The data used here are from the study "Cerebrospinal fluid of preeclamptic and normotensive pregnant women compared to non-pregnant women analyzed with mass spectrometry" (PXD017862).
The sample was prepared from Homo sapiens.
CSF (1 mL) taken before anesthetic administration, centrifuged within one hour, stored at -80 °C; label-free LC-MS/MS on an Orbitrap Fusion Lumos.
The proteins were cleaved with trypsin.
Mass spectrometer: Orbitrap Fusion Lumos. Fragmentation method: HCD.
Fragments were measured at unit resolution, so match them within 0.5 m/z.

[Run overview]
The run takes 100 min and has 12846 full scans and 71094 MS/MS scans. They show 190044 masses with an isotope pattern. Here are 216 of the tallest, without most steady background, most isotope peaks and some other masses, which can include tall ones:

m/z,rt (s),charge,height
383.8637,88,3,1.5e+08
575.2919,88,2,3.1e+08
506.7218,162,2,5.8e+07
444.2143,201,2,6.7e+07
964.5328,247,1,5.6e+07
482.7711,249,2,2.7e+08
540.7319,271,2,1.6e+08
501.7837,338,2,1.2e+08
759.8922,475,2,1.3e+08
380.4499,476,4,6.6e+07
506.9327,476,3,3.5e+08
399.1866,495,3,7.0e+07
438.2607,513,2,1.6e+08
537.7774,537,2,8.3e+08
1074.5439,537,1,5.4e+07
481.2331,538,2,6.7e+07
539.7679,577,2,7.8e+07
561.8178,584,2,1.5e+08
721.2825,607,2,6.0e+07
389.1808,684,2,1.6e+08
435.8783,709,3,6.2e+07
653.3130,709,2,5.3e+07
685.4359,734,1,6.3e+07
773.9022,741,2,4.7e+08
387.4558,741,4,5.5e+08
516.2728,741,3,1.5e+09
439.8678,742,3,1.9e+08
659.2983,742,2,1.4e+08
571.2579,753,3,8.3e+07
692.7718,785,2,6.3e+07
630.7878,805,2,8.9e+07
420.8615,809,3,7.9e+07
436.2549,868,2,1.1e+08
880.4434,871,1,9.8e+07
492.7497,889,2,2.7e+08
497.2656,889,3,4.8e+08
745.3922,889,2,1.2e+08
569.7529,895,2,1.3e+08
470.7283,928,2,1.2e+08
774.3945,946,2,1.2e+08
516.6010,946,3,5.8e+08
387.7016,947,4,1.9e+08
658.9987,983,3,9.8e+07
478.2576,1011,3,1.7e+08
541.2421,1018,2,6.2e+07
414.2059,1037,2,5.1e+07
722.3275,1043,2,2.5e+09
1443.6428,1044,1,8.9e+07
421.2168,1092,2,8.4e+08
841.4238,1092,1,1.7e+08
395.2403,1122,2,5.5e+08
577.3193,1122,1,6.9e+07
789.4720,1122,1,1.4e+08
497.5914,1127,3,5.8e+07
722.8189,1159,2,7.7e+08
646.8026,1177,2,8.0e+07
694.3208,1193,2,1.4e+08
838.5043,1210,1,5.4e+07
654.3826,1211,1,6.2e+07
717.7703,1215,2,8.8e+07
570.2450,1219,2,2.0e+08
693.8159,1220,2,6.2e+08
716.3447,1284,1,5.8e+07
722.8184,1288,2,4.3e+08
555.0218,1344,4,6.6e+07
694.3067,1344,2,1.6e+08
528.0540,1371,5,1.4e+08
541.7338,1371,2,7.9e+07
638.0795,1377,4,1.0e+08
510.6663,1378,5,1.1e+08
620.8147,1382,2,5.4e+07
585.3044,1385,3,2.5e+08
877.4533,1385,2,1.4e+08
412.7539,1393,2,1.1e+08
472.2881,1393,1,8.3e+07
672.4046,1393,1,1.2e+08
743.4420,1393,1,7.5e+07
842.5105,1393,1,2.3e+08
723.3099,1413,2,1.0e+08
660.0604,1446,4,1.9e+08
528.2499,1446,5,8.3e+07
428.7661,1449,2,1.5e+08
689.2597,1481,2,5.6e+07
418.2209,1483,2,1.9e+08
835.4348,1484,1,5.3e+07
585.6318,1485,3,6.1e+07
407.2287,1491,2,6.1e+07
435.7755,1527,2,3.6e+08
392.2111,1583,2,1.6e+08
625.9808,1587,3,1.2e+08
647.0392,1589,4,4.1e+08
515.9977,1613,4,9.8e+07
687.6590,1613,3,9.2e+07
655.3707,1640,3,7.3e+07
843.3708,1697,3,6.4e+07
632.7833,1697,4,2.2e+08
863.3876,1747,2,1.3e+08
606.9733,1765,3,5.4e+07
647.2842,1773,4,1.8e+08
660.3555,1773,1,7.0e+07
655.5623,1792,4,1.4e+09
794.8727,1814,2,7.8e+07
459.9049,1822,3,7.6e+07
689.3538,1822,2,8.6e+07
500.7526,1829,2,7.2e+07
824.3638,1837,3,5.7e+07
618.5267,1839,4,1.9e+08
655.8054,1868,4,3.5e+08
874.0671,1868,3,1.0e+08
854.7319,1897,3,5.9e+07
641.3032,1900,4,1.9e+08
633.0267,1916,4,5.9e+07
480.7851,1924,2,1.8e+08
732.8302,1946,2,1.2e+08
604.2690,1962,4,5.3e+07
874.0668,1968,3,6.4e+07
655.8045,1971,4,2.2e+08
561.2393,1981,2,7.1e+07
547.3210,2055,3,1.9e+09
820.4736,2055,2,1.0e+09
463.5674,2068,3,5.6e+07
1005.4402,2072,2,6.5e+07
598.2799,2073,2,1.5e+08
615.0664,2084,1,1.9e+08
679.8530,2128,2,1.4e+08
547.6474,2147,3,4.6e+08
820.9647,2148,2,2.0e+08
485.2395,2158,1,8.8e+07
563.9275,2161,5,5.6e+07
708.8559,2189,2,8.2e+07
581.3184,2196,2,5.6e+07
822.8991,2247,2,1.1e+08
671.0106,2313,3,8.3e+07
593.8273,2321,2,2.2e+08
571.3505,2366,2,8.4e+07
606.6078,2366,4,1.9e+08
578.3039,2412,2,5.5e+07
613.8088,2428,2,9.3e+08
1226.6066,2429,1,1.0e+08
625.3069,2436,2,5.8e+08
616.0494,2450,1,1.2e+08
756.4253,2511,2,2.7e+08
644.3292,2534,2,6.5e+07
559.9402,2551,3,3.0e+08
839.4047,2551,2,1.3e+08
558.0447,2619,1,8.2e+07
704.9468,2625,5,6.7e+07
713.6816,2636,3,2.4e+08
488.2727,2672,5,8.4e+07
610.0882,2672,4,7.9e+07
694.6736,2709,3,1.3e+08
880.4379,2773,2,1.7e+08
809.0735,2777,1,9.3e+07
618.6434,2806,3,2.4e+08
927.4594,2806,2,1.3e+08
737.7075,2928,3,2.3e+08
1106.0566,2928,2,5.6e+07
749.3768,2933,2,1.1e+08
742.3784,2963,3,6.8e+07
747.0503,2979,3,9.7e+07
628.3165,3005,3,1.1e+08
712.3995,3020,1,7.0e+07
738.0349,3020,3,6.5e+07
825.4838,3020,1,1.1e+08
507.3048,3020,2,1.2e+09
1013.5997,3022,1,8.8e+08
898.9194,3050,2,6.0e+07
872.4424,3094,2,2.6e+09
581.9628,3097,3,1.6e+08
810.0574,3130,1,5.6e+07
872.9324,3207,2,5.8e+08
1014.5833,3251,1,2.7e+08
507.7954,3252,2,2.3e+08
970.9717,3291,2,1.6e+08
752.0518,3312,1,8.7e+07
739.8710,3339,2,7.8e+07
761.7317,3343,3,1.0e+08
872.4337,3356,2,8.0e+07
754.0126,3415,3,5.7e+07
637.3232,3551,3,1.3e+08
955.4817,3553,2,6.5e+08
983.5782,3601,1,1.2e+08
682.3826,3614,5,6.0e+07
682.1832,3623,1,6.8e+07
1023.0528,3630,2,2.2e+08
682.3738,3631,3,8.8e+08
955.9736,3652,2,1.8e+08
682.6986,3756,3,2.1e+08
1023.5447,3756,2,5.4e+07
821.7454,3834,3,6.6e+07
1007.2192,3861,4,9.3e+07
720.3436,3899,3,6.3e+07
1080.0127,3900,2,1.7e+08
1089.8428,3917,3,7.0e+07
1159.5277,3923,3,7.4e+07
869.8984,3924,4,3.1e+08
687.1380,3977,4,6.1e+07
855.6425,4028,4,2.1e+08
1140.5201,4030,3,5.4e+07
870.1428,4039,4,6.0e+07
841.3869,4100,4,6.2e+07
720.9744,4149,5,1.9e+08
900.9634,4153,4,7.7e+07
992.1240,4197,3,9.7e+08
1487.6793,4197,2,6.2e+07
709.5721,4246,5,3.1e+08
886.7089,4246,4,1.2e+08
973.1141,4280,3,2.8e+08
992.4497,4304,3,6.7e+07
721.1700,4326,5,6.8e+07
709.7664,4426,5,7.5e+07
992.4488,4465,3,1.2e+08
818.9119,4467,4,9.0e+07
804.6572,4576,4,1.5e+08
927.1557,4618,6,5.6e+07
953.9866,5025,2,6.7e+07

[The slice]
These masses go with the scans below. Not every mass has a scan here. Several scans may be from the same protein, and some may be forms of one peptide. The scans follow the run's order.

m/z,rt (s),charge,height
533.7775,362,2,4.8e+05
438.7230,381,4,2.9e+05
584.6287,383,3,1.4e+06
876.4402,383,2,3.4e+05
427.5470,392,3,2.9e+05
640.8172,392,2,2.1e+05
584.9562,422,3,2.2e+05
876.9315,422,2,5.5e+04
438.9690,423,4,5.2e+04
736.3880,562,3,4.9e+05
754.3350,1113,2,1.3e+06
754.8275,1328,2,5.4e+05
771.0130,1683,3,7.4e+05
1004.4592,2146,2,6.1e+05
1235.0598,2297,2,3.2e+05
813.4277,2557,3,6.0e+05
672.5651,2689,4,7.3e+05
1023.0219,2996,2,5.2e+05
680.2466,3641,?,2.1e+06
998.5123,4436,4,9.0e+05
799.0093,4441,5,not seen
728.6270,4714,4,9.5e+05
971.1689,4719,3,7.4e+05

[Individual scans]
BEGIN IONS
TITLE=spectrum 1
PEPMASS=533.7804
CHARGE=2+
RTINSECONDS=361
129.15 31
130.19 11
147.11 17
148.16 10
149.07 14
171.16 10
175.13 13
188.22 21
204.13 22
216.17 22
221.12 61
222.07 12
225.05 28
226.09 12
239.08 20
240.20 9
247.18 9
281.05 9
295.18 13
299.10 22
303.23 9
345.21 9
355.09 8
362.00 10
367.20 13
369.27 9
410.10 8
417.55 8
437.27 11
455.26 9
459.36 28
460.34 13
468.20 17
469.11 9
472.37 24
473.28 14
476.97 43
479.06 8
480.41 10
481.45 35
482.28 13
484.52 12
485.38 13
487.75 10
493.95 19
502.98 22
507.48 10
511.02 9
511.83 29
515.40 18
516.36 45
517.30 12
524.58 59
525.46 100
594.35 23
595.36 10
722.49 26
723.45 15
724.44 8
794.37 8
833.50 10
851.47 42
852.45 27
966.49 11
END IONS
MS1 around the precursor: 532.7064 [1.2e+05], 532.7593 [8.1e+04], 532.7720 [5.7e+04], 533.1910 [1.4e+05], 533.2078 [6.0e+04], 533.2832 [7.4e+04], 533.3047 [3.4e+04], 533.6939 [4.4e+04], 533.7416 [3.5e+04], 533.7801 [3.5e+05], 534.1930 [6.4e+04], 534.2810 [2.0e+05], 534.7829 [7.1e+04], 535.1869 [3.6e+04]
What each peak is: 524.58 p-H2O++, 476.97 y8++, 851.47 y7, 481.45 y4, 129.15 y1-H2O, 852.45 y7 isotope, 722.49 y6, 594.35 y5, 204.13 y2, 216.17 b2, 147.11 y1, 723.45 y6 isotope, 482.28 y4 isotope, 367.20 y3, 833.50 y7-H2O, 595.36 y5 isotope, 455.26 b4-H2O, 345.21 b3
Suggested sequence: NTEKLNYGK 99%
Source protein: Calsyntenin-1 (CLSTN1, O94985)

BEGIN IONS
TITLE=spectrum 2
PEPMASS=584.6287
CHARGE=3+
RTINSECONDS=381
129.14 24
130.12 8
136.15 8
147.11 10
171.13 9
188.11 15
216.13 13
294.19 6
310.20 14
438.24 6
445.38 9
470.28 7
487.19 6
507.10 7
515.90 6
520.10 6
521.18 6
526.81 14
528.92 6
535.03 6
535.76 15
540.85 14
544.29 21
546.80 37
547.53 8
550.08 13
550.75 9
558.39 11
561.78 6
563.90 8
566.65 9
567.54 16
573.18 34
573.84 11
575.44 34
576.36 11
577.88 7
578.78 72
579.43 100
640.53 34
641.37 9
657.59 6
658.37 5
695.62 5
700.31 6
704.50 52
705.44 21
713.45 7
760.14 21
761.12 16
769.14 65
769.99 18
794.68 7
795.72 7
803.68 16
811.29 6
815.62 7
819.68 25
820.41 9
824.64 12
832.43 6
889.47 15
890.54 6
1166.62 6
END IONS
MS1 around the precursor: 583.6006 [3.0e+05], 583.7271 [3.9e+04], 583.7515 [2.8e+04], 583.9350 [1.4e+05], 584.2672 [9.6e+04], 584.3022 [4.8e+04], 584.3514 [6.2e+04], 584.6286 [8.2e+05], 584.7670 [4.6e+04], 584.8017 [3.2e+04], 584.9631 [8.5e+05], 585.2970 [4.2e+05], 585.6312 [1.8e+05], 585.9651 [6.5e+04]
Compared with scan 1, the neutral mass is about 685.32 Da heavier. The peaks in common include scan 1's b2 and y1. Moved by the same mass, divided by the ion's charge: that scan's y2 to 889.47 (y7 here), y4 to 1166.62 (y9 here), y8++ to 819.68 (y13++ here).
What each peak is: 578.78 p-H2O+++, 769.14 y12++, 704.50 y11++ or y5, 546.80 y13+++, 640.53 y10++, 575.44 y4, 819.68 y13++, 129.14 y1-H2O, 760.14 y12-H2O++, 803.68 b13++, 889.47 y7, 188.11 a2, 526.81 y8++, 310.20 y2, 216.13 b2, 576.36 y4 isotope, 558.39 a5 or y4-NH3, 147.11 y1, 445.38 y7++, 136.15 imm. Y, 515.90 b9-H2O++, 438.24 y3, 832.43 y6, 1166.62 y9, 700.31 b6, 890.54 y7 isotope
Suggested sequence: NTEKLNYGKEHQYK 99%
Source protein: Calsyntenin-1 (CLSTN1, O94985)

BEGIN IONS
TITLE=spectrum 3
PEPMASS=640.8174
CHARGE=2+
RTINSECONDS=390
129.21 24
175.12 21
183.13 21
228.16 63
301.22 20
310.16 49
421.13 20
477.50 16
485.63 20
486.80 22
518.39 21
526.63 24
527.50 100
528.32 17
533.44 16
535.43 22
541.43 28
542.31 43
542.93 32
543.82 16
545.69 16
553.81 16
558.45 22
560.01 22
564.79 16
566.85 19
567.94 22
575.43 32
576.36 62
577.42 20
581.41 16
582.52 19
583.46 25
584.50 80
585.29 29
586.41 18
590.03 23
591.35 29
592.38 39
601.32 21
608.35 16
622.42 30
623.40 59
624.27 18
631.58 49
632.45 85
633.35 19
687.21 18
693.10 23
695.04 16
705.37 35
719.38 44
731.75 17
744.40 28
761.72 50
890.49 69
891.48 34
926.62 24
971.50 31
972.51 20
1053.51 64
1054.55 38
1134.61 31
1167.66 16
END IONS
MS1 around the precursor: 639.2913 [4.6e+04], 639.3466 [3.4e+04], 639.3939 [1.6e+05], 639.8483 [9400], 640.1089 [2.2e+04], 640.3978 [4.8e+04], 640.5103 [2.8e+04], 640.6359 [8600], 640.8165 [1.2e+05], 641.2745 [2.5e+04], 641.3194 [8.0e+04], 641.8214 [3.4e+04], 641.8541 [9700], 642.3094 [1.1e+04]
Relative to scan 2, this peptide measures about 471.24 Da lighter. Shared peaks include that scan's y2. Shifted by that mass, divided by the ion's charge: scan 2's b13++ to 567.94 (b9++ here), y13++ to 584.50 (y9++ here).
What each peak is: 527.50 y8++, 584.50 y9++, 890.49 y7, 1053.51 y8, 228.16 b2, 576.36 y4 or b5, 310.16 y2, 631.58 p-H2O++, 1054.55 y8 isotope, 705.37 y5, 891.48 y7 isotope, 1134.61 b9, 971.50 b8, 129.21 y1-H2O, 567.94 b9++, 972.51 b8 isotope, 1167.66 y9
Suggested sequence: LNYGKEHQ[Deamidated]YK 95%
Source protein: Calsyntenin-1 (CLSTN1, O94985)

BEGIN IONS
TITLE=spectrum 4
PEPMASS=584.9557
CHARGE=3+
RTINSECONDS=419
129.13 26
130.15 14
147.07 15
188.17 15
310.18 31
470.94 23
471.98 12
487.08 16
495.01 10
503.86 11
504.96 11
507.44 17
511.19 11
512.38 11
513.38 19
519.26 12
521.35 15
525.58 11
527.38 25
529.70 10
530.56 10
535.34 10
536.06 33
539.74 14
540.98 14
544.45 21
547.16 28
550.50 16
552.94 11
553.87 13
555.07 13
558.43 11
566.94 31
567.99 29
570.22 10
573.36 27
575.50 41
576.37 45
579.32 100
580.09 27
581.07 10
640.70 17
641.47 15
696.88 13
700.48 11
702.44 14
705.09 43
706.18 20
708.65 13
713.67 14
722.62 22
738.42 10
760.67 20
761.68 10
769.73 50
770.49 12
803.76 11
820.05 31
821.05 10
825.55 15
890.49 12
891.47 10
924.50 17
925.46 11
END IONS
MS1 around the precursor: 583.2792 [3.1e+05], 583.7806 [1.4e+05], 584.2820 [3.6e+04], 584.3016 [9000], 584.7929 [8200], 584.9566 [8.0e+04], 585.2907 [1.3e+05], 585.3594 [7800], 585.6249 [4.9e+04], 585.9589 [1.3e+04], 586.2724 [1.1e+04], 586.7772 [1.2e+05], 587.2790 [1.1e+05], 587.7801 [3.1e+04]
Compared with scan 2, the neutral mass is about 0.98 Da heavier. Shared peaks include that scan's b6, y1, y2 and y13++.
What each peak is: 579.32 p-H2O+++, 769.73 y12++, 576.37 y4, 705.09 y11++ or y5, 310.18 y2, 820.05 y13++, 129.13 y1-H2O, 527.38 y8++, 722.62 b12++, 147.07 y1, 188.17 a2, 890.49 y7, 700.48 b6
Suggested sequence: NTEKLNYGKEHQ[Deamidated]YK 95%
Source protein: Calsyntenin-1 (CLSTN1, O94985)

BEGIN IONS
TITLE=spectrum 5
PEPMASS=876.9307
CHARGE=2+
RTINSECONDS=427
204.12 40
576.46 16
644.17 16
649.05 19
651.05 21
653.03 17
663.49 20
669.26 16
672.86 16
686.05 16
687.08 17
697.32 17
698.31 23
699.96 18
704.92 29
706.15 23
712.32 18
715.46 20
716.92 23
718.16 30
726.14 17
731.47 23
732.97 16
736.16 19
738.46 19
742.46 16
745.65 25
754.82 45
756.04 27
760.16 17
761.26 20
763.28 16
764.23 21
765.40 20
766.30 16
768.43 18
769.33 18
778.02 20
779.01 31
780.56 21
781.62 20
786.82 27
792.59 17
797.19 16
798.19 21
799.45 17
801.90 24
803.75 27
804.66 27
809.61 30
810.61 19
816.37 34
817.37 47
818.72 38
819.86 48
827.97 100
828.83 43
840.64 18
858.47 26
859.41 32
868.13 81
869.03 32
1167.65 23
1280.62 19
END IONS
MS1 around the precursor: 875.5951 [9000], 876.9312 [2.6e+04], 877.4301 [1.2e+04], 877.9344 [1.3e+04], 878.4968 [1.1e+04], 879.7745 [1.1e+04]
Compared with scan 1, this peptide measures about 686.30 Da heavier. Shifted by that mass, divided by the ion's charge: that scan's y4 to 1167.65 (y9 here), y5 to 1280.62 (y10 here), y8++ to 819.86 (y13++ here).
What each peak is: 868.13 p-H2O++, 819.86 y13++, 816.37 y6-NH3, 704.92 y11++, 1167.65 y9, 1280.62 y10, 576.46 y4
Suggested sequence: NTEKLNYGKEHQ[Deamidated]YK 50%
Source protein: Calsyntenin-1 (CLSTN1, O94985), if the peptide is right

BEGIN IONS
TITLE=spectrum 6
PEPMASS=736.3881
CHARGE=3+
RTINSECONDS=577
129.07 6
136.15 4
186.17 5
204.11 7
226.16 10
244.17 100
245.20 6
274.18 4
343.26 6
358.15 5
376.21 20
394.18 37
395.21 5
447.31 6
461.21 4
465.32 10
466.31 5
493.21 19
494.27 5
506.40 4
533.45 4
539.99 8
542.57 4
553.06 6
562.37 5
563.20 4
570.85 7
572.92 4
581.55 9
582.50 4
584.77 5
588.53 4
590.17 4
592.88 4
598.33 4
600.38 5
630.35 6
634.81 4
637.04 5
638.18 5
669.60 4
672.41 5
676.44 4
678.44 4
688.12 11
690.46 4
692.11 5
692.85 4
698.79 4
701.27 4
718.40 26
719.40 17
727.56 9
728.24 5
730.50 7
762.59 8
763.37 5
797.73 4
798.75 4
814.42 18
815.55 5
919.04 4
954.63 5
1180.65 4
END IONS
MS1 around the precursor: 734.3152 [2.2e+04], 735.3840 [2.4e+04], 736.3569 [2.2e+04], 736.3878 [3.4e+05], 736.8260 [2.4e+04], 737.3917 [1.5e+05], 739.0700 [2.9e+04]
What each peak is: 688.12 b20+++, 762.59 y14++, 919.04 y17++, 634.81 y11++, 598.33 y5
Suggested sequence: LSVANKAPGTEGQQ[Deamidated]QVHGEKK 25%; or LSVANKAPGTEGQQQ[Deamidated]VHGEKK 15%; or LSVANKAPGTEGQ[Deamidated]QQVHGEKK 10%
Same sequence; the site is what is uncertain.
Source protein: Protein lifeguard 2 (FAIM2, Q9BWQ8), if the peptide is right

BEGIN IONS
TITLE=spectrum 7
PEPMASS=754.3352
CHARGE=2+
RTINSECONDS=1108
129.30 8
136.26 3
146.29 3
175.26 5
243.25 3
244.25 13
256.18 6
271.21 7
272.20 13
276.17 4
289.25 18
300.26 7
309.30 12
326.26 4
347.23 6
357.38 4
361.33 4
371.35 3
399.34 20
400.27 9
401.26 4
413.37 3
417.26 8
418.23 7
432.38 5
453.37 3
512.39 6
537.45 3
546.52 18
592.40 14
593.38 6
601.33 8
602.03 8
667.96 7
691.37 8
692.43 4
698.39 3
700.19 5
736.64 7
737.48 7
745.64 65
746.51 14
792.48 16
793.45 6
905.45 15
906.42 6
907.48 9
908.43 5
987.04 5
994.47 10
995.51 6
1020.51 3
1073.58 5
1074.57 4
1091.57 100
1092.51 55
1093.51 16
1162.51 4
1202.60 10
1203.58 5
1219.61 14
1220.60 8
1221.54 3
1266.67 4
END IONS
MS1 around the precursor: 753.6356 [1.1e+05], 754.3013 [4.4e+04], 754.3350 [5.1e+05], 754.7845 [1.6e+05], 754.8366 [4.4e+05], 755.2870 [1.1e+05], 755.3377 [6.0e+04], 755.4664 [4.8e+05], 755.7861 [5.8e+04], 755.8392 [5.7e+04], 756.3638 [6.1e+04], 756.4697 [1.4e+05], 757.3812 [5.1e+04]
What each peak is: 1091.57 y10, 745.64 p-H2O++, 1092.51 y10 isotope, 399.34 b3-H2O, 546.52 y10++, 289.25 b2, 792.48 y7, 592.40 y5, 1219.61 y11, 272.20 b2-NH3, 994.47 y9, 1202.60 y11-NH3, 907.48 y8, 1220.60 y11 isotope, 417.26 b3, 691.37 y6, 601.33 b5, 271.21 b2-H2O, 593.38 y5 isotope, 995.51 y9 isotope, 793.45 y7 isotope, 256.18 y2-H2O, 1203.58 y11-NH3 isotope, 432.38 y4, 175.26 y1, 908.43 y8 isotope, 1073.58 y10-H2O, 361.33 y3, 692.43 y6 isotope, 698.39 b6-H2O
Suggested sequence: QC[Carbamidomethyl]QPSDTVC[Carbamidomethyl]ASVR 99%
Source protein: Lymphocyte antigen 6H (LY6H, O94772)

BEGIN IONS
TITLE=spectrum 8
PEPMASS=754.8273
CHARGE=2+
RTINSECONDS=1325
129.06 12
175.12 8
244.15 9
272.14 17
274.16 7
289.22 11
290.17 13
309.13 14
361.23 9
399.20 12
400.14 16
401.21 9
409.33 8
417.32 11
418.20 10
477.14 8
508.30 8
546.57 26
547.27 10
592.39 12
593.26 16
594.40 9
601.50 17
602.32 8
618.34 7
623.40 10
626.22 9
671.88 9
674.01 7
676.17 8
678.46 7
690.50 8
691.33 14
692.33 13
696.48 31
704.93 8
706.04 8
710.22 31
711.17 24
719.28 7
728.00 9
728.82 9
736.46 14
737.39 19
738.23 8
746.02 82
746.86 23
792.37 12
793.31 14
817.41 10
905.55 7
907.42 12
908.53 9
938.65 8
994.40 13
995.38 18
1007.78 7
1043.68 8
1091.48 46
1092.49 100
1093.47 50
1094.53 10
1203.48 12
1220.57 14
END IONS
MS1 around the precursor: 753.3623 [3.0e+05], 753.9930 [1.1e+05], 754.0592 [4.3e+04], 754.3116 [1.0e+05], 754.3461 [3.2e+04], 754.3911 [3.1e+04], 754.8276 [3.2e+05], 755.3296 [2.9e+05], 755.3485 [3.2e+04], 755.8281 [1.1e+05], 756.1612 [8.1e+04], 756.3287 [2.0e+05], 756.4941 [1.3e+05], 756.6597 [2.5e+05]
Compared with scan 7, this peptide measures about 0.98 Da heavier. The peaks in common include scan 7's y1, y3, y5, y6, y7, y8, y9 and y10.
What each peak is: 746.02 p-H2O++, 1091.48 y10, 272.14 b2-NH3, 400.14 b3-H2O, 1220.57 y11, 691.33 y6, 994.40 y9, 792.37 y7, 907.42 y8, 1203.48 y11-NH3, 592.39 y5, 361.23 y3, 908.53 y8 isotope, 175.12 y1, 274.16 y2
Suggested sequence: QC[Carbamidomethyl]Q[Deamidated]PSDTVC[Carbamidomethyl]ASVR 60%; or Q[Deamidated]C[Carbamidomethyl]QPSDTVC[Carbamidomethyl]ASVR 25%
Same sequence; the site is what is uncertain.
Source protein: Lymphocyte antigen 6H (LY6H, O94772)

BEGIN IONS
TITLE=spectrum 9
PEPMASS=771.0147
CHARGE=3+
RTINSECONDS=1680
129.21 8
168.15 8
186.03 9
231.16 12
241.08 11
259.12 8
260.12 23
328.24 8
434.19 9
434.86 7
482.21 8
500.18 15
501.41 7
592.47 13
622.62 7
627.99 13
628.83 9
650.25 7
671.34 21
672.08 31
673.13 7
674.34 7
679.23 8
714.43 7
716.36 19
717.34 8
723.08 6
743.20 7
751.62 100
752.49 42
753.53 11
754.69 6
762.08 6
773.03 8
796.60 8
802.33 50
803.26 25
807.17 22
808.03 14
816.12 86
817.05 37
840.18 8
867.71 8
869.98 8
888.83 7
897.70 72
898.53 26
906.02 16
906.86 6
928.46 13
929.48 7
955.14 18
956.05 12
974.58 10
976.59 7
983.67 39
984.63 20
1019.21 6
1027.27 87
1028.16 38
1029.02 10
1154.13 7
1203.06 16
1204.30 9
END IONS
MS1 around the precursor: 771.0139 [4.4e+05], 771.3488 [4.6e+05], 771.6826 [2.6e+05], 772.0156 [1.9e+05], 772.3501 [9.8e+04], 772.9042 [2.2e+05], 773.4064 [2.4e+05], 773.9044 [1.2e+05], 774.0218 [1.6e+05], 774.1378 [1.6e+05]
What each peak is: 751.62 y14++, 1027.27 y19++, 816.12 y15++, 897.70 y16++, 983.67 y18++, 671.34 y13++, 955.14 y17++, 500.18 b5-H2O, 627.99 y12++, 592.47 y11++, 231.16 a2, 241.08 b2-H2O, 974.58 y18-H2O++, 434.19 y8++, 867.71 y8, 328.24 b3-H2O, 259.12 b2, 723.08 b13++
Suggested sequence: EQ[Deamidated]SGDYEC[Carbamidomethyl]SASNDVAAPVVRR 98%
Source protein: Neurotrimin (NTM, Q9P121)

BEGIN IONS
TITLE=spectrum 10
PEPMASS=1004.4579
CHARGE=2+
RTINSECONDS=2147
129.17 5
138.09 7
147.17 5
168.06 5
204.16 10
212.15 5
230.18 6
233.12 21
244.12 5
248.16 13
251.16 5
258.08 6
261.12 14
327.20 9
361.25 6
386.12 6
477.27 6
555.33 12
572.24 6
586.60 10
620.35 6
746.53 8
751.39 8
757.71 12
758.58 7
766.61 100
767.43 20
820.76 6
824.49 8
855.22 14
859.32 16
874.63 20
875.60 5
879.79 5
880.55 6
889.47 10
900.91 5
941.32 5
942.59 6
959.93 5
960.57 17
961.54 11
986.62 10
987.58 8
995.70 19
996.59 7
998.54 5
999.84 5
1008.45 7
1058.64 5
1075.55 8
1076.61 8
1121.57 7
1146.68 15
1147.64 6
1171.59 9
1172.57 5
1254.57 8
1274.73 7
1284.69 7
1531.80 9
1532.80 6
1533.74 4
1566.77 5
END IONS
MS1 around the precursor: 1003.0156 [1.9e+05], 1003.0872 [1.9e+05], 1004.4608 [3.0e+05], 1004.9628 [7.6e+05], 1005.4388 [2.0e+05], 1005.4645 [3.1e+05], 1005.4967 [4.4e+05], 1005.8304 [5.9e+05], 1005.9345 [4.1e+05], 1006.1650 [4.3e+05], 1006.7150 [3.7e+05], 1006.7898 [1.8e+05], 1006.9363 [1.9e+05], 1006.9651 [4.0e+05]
What each peak is: nothing assigned
Suggested sequence: none found

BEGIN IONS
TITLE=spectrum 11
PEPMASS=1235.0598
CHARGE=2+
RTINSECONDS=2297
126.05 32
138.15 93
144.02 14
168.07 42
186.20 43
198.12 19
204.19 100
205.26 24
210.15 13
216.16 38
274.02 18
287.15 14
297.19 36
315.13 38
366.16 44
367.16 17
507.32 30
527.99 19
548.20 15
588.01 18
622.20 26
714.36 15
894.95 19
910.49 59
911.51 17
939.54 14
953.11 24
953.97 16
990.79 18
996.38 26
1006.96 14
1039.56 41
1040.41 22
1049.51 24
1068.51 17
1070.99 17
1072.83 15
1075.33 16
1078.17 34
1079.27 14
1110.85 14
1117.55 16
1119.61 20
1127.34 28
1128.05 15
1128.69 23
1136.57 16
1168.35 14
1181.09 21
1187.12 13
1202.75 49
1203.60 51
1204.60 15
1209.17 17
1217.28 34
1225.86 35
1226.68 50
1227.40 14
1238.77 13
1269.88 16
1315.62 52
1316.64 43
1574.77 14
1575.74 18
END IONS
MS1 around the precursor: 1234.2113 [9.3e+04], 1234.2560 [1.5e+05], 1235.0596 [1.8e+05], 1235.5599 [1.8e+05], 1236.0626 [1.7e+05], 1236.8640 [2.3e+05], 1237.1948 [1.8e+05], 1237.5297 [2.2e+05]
What each peak is: 910.49 y7, 1315.62 y10, 1202.75 y9, 1316.64 y10 isotope, 1039.56 y8, 315.13 b3, 216.16 b2, 297.19 b3-H2O, 1225.86 p-H2O++, 1078.17 y18++, 507.32 y4, 622.20 y5, 953.11 y16++, 1040.41 y8 isotope, 198.12 b2-H2O, 911.51 y7 isotope, 1136.57 b11-H2O, 548.20 b5-NH3, 1574.77 y12, 287.15 a3
Suggested sequence: NTVYSSSGVC[Carbamidomethyl]VLYEC[Carbamidomethyl]KDQTMK 99%
Source protein: Protein kinase C-binding protein NELL2 (NELL2, Q99435)

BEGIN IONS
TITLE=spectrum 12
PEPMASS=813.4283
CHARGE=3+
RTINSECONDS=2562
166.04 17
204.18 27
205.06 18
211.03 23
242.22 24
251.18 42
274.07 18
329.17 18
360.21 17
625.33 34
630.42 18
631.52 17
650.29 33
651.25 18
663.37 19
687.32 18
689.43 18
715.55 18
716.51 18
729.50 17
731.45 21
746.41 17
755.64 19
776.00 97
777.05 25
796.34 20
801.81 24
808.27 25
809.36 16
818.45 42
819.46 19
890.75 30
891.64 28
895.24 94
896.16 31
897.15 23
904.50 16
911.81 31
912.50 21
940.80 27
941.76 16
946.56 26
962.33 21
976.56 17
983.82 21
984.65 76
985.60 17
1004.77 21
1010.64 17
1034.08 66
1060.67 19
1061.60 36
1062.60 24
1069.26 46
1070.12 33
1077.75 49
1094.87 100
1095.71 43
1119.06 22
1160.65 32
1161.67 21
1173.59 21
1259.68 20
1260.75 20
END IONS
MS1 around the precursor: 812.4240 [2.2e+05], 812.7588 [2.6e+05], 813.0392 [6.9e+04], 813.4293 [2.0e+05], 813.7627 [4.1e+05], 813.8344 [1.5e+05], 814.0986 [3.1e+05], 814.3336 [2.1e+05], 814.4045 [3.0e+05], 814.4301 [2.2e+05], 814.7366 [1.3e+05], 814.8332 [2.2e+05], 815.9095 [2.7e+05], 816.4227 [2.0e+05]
What each peak is: 1094.87 y21++, 776.00 y22+++, 895.24 y17++, 818.45 y8, 251.18 b2, 1061.60 y10, 650.29 b6, 1160.65 y11, 946.56 y9, 1062.60 y10 isotope, 1161.67 y11 isotope, 731.45 y7, 1259.68 y12, 1260.75 y12 isotope, 755.64 b22+++, 819.46 y8 isotope, 689.43 b13++, 651.25 b6 isotope, 715.55 y14++, 630.42 y6
Suggested sequence: IHGQ[Deamidated]NVPFDAVVVDKSTGEGVIR 55%; or IHGQN[Deamidated]VPFDAVVVDKSTGEGVIR 30%
Same sequence; the site is what is uncertain.
Source protein: Calsyntenin-1 (CLSTN1, O94985)

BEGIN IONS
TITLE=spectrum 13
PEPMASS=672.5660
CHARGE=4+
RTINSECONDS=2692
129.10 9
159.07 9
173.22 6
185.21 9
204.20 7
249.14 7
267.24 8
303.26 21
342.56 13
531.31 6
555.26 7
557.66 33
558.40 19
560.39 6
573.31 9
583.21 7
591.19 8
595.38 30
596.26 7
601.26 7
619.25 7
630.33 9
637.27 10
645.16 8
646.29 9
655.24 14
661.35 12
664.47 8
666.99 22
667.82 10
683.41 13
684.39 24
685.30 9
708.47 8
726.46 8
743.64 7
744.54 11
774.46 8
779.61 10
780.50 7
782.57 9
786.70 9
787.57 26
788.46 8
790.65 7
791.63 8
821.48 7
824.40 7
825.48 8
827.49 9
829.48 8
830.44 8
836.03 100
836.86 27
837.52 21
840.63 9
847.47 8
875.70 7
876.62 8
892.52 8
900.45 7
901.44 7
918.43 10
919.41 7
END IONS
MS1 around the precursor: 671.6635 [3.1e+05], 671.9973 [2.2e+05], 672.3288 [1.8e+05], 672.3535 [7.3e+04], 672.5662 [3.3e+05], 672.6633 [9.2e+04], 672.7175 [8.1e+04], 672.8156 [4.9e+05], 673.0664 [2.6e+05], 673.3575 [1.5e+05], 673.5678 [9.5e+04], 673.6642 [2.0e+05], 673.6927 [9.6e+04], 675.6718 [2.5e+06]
What each peak is: 836.03 y13++, 557.66 b11++ or y13+++, 787.57 y12++, 303.26 y2, 661.35 y5, 918.43 b9, 267.24 y4++, 876.62 y14-H2O++, 708.47 y10++, 847.47 b8, 919.41 b9 isotope, 900.45 b9-H2O, 824.40 y6, 601.26 b12++, 560.39 b5
Suggested sequence: GTLQC[Carbamidomethyl]EASAVPSAEFQ[Deamidated]WYKDDKR 90%
Source protein: Neurotrimin (NTM, Q9P121)

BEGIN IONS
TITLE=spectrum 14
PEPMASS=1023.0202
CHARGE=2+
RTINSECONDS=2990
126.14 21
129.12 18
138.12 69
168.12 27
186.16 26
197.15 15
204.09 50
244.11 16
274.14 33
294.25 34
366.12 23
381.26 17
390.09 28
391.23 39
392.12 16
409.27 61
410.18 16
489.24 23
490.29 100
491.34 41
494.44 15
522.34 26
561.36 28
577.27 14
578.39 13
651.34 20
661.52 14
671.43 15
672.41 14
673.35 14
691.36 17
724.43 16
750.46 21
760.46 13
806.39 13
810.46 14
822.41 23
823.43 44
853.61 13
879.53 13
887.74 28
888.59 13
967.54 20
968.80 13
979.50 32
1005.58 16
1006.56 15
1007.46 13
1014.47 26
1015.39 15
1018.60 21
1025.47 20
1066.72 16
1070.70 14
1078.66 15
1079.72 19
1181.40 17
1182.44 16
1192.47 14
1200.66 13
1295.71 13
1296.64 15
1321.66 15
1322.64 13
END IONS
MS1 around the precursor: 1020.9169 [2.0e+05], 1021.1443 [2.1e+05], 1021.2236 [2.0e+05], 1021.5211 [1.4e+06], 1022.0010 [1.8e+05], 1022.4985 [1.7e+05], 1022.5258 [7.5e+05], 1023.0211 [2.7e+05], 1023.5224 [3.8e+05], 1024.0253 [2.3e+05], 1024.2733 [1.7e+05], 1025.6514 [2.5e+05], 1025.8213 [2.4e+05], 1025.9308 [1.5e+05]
What each peak is: 490.29 y4, 409.27 b4, 491.34 y4 isotope, 391.23 b4-H2O, 294.25 y2, 979.50 b9, 887.74 y15++, 561.36 y5, 522.34 b5, 750.46 b7, 651.34 b6, 967.54 y8, 129.12 y1-H2O, 381.26 a4, 724.43 y6, 244.11 a3, 410.18 b4 isotope, 1066.72 y9, 1321.66 b12, 1078.66 b10, 1192.47 b11, 661.52 b12++, 1322.64 b12 isotope, 853.61 y7, 1295.71 y11
Suggested sequence: ATVHIQ[Deamidated]VNDVNEYAPVFK 98%
Source protein: Calsyntenin-1 (CLSTN1, O94985)

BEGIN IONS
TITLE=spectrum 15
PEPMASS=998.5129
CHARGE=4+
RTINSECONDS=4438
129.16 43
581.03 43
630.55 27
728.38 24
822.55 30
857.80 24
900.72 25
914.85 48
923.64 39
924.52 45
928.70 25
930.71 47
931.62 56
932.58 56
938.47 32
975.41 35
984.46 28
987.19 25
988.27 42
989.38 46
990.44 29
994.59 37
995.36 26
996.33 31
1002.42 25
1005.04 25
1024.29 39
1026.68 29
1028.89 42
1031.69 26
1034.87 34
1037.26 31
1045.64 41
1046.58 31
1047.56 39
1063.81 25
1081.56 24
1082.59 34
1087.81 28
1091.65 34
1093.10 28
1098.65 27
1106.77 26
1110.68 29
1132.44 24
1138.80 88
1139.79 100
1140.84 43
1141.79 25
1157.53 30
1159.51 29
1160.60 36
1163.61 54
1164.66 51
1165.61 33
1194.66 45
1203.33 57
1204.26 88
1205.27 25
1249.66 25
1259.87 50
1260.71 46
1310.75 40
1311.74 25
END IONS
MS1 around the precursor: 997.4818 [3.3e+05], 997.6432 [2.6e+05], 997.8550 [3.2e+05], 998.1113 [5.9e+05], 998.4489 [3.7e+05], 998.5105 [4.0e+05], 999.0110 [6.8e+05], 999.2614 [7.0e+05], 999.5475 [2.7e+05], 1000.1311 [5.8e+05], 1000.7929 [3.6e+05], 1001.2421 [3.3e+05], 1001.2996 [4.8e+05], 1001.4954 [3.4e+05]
What each peak is: 1138.80 y20++, 1203.33 y21++, 931.62 y16++, 1259.87 y22++ or b12, 989.38 y8, 581.03 b11++, 129.16 a2, 988.27 y17++, 1045.64 y18++, 1047.56 b10, 1160.60 b11, 990.44 y8 isotope, 630.55 b12++, 1132.44 y30+++
Suggested sequence: GVQIQAHPSQ[Deamidated]LVLTLEGEDLGELDKAMQHISYLNSR 20%; or GVQIQAHPSQLVLTLEGEDLGELDKAMQ[Deamidated]HISYLNSR 20%; or GVQ[Deamidated]IQAHPSQLVLTLEGEDLGELDKAMQHISYLNSR 15%; or GVQIQ[Deamidated]AHPSQLVLTLEGEDLGELDKAMQHISYLNSR 15%
Same sequence; the site is what is uncertain.
Source protein: Calsyntenin-1 (CLSTN1, O94985), if the peptide is right

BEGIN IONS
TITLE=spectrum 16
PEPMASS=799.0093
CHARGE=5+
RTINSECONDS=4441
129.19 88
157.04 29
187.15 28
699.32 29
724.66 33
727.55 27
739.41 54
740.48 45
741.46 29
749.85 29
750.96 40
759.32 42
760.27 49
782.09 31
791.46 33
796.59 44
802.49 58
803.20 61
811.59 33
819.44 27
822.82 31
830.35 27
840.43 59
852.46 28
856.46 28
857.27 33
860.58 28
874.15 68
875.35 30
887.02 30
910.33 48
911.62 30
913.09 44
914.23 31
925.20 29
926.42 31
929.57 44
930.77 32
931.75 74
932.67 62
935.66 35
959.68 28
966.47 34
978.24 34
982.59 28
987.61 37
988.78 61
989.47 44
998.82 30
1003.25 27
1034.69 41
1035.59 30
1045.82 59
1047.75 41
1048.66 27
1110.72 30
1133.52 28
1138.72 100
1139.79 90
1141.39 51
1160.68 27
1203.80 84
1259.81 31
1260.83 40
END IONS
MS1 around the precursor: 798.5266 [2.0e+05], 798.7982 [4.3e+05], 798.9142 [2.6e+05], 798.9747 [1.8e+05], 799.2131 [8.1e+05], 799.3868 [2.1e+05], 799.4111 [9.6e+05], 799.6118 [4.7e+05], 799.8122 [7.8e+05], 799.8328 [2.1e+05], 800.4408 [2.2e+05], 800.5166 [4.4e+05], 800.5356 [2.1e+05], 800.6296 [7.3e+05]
What each peak is: 1138.72 y20++, 129.19 a2, 874.15 y23+++, 1045.82 y18++, 840.43 y22+++, 802.49 y21+++, 739.41 y6, 989.47 y8, 1259.81 y22++ or b12, 782.09 y13++, 887.02 b17++, 911.62 y24+++, 157.04 b2, 852.46 y7, 982.59 y26+++, 1160.68 b11
Suggested sequence: GVQ[Deamidated]IQAHPSQLVLTLEGEDLGELDKAMQHISYLNSR 35%; or GVQIQAHPSQ[Deamidated]LVLTLEGEDLGELDKAMQHISYLNSR 25%; or GVQIQ[Deamidated]AHPSQLVLTLEGEDLGELDKAMQHISYLNSR 25%
Same sequence; the site is what is uncertain.
Source protein: Calsyntenin-1 (CLSTN1, O94985)

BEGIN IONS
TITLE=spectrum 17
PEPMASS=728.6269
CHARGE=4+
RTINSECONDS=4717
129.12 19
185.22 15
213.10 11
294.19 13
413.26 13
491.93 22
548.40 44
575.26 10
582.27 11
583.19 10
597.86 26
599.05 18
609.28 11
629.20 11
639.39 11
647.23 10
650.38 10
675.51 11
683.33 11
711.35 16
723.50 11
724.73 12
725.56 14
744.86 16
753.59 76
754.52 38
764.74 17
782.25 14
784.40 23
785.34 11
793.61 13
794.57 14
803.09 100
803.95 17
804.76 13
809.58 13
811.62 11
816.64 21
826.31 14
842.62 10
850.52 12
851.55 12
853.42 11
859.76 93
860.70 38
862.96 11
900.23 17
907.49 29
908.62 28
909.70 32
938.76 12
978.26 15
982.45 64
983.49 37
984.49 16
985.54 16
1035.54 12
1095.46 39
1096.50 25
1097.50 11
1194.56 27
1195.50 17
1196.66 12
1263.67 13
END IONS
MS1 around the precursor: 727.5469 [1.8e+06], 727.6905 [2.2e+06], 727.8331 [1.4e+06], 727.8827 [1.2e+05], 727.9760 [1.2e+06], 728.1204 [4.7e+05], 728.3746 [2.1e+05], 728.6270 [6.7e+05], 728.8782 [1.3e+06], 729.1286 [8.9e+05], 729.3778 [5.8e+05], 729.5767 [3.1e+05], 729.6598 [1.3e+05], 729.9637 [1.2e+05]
What each peak is: 803.09 y15++, 859.76 y16++ or y24+++, 753.59 y14++, 982.45 b9, 548.40 b10++, 1095.46 b10, 983.49 b9 isotope, 907.49 y8, 1194.56 b11, 597.86 b11++, 1096.50 b10 isotope, 491.93 b9++, 129.12 y1-H2O, 1195.50 b11 isotope, 782.25 b7, 294.19 y2, 1263.67 y11, 850.52 y7, 1035.54 y9, 853.42 b8, 723.50 b14-H2O++, 650.38 y5
Suggested sequence: TPHAEDMAELVIVGGKDIQGSLQDIFK 99%
Source protein: Cadherin-13 (CDH13, P55290)

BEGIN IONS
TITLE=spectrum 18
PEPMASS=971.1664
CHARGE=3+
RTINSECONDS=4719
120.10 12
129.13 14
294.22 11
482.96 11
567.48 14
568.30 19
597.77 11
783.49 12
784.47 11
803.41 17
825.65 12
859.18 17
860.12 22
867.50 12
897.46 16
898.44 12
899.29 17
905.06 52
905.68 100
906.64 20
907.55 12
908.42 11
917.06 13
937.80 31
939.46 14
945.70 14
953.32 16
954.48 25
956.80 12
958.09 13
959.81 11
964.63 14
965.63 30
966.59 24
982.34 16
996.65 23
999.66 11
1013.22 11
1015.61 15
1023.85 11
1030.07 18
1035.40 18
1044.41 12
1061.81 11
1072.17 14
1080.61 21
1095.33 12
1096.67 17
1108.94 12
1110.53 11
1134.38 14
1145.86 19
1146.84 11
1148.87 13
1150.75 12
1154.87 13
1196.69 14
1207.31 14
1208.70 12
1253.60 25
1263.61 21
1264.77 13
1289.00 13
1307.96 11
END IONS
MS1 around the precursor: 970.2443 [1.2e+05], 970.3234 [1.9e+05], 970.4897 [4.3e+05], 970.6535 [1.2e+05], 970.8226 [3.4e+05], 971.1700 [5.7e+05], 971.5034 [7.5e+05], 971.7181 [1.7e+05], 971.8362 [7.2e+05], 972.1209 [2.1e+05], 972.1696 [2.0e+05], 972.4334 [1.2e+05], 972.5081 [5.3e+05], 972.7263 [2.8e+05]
Same neutral mass as scan 17, in a different charge state and at about the same time. The peaks in common include that scan's b9, b10, b11++, y2, y9, y11 and y15++.
What each peak is: 905.06 y25+++, 937.80 y26+++, 965.63 y18++, 1253.60 y23++ or b24++, 1263.61 y11, 1030.07 y19++, 1035.40 y9, 803.41 y15++, 982.34 b9, 129.13 y1-H2O, 939.46 b18++, 1289.00 y24++, 1264.77 y11 isotope, 120.10 imm. F, 1095.33 b10, 597.77 b11++, 294.22 y2
Suggested sequence: TPHAEDMAELVIVGGKDIQGSLQDIFK 90%
Source protein: Cadherin-13 (CDH13, P55290)

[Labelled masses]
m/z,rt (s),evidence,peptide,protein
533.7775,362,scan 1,NTEKLNYGK,CLSTN1
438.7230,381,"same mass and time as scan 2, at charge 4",NTEKLNYGKEHQYK,CLSTN1
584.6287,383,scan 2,NTEKLNYGKEHQYK,CLSTN1
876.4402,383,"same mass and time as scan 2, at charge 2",NTEKLNYGKEHQYK,CLSTN1
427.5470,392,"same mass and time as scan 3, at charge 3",LNYGKEHQ[Deamidated]YK,CLSTN1
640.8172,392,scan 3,LNYGKEHQ[Deamidated]YK,CLSTN1
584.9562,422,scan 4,NTEKLNYGKEHQ[Deamidated]YK,CLSTN1
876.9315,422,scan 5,NTEKLNYGKEHQ[Deamidated]YK (uncertain),"CLSTN1, if the peptide is right"
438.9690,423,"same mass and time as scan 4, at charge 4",NTEKLNYGKEHQ[Deamidated]YK,CLSTN1
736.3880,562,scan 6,LSVANKAPGTEGQQ[Deamidated]QVHGEKK (only a guess),"FAIM2, if the peptide is right"
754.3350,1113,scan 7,QC[Carbamidomethyl]QPSDTVC[Carbamidomethyl]ASVR,LY6H
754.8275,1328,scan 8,QC[Carbamidomethyl]Q[Deamidated]PSDTVC[Carbamidomethyl]ASVR (site uncertain),LY6H
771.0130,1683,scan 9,EQ[Deamidated]SGDYEC[Carbamidomethyl]SASNDVAAPVVRR,NTM
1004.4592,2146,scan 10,unassigned,-
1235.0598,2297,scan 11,NTVYSSSGVC[Carbamidomethyl]VLYEC[Carbamidomethyl]KDQTMK,NELL2
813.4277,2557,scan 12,IHGQ[Deamidated]NVPFDAVVVDKSTGEGVIR (site uncertain),CLSTN1
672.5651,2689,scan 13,GTLQC[Carbamidomethyl]EASAVPSAEFQ[Deamidated]WYKDDKR,NTM
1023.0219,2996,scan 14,ATVHIQ[Deamidated]VNDVNEYAPVFK,CLSTN1
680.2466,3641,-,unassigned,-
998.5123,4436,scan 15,GVQIQAHPSQ[Deamidated]LVLTLEGEDLGELDKAMQHISYLNSR (only a guess),"CLSTN1, if the peptide is right"
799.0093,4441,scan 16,GVQ[Deamidated]IQAHPSQLVLTLEGEDLGELDKAMQHISYLNSR (site uncertain),CLSTN1
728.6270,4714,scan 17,TPHAEDMAELVIVGGKDIQGSLQDIFK,CDH13
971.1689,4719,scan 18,TPHAEDMAELVIVGGKDIQGSLQDIFK,CDH13

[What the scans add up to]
- Scans 1, 2, 3, 4, 12, 14 and 16: 6 peptides of Calsyntenin-1 (CLSTN1, O94985). These scans cover residues 89-111, 148-165, 221-234 and 576-611 of its 981 residues. Scans 5 and 15 may belong here too.
- Scans 9 and 13: 2 peptides of Neurotrimin (NTM, Q9P121). These scans cover residues 194-214 and 239-261 of its 344 residues.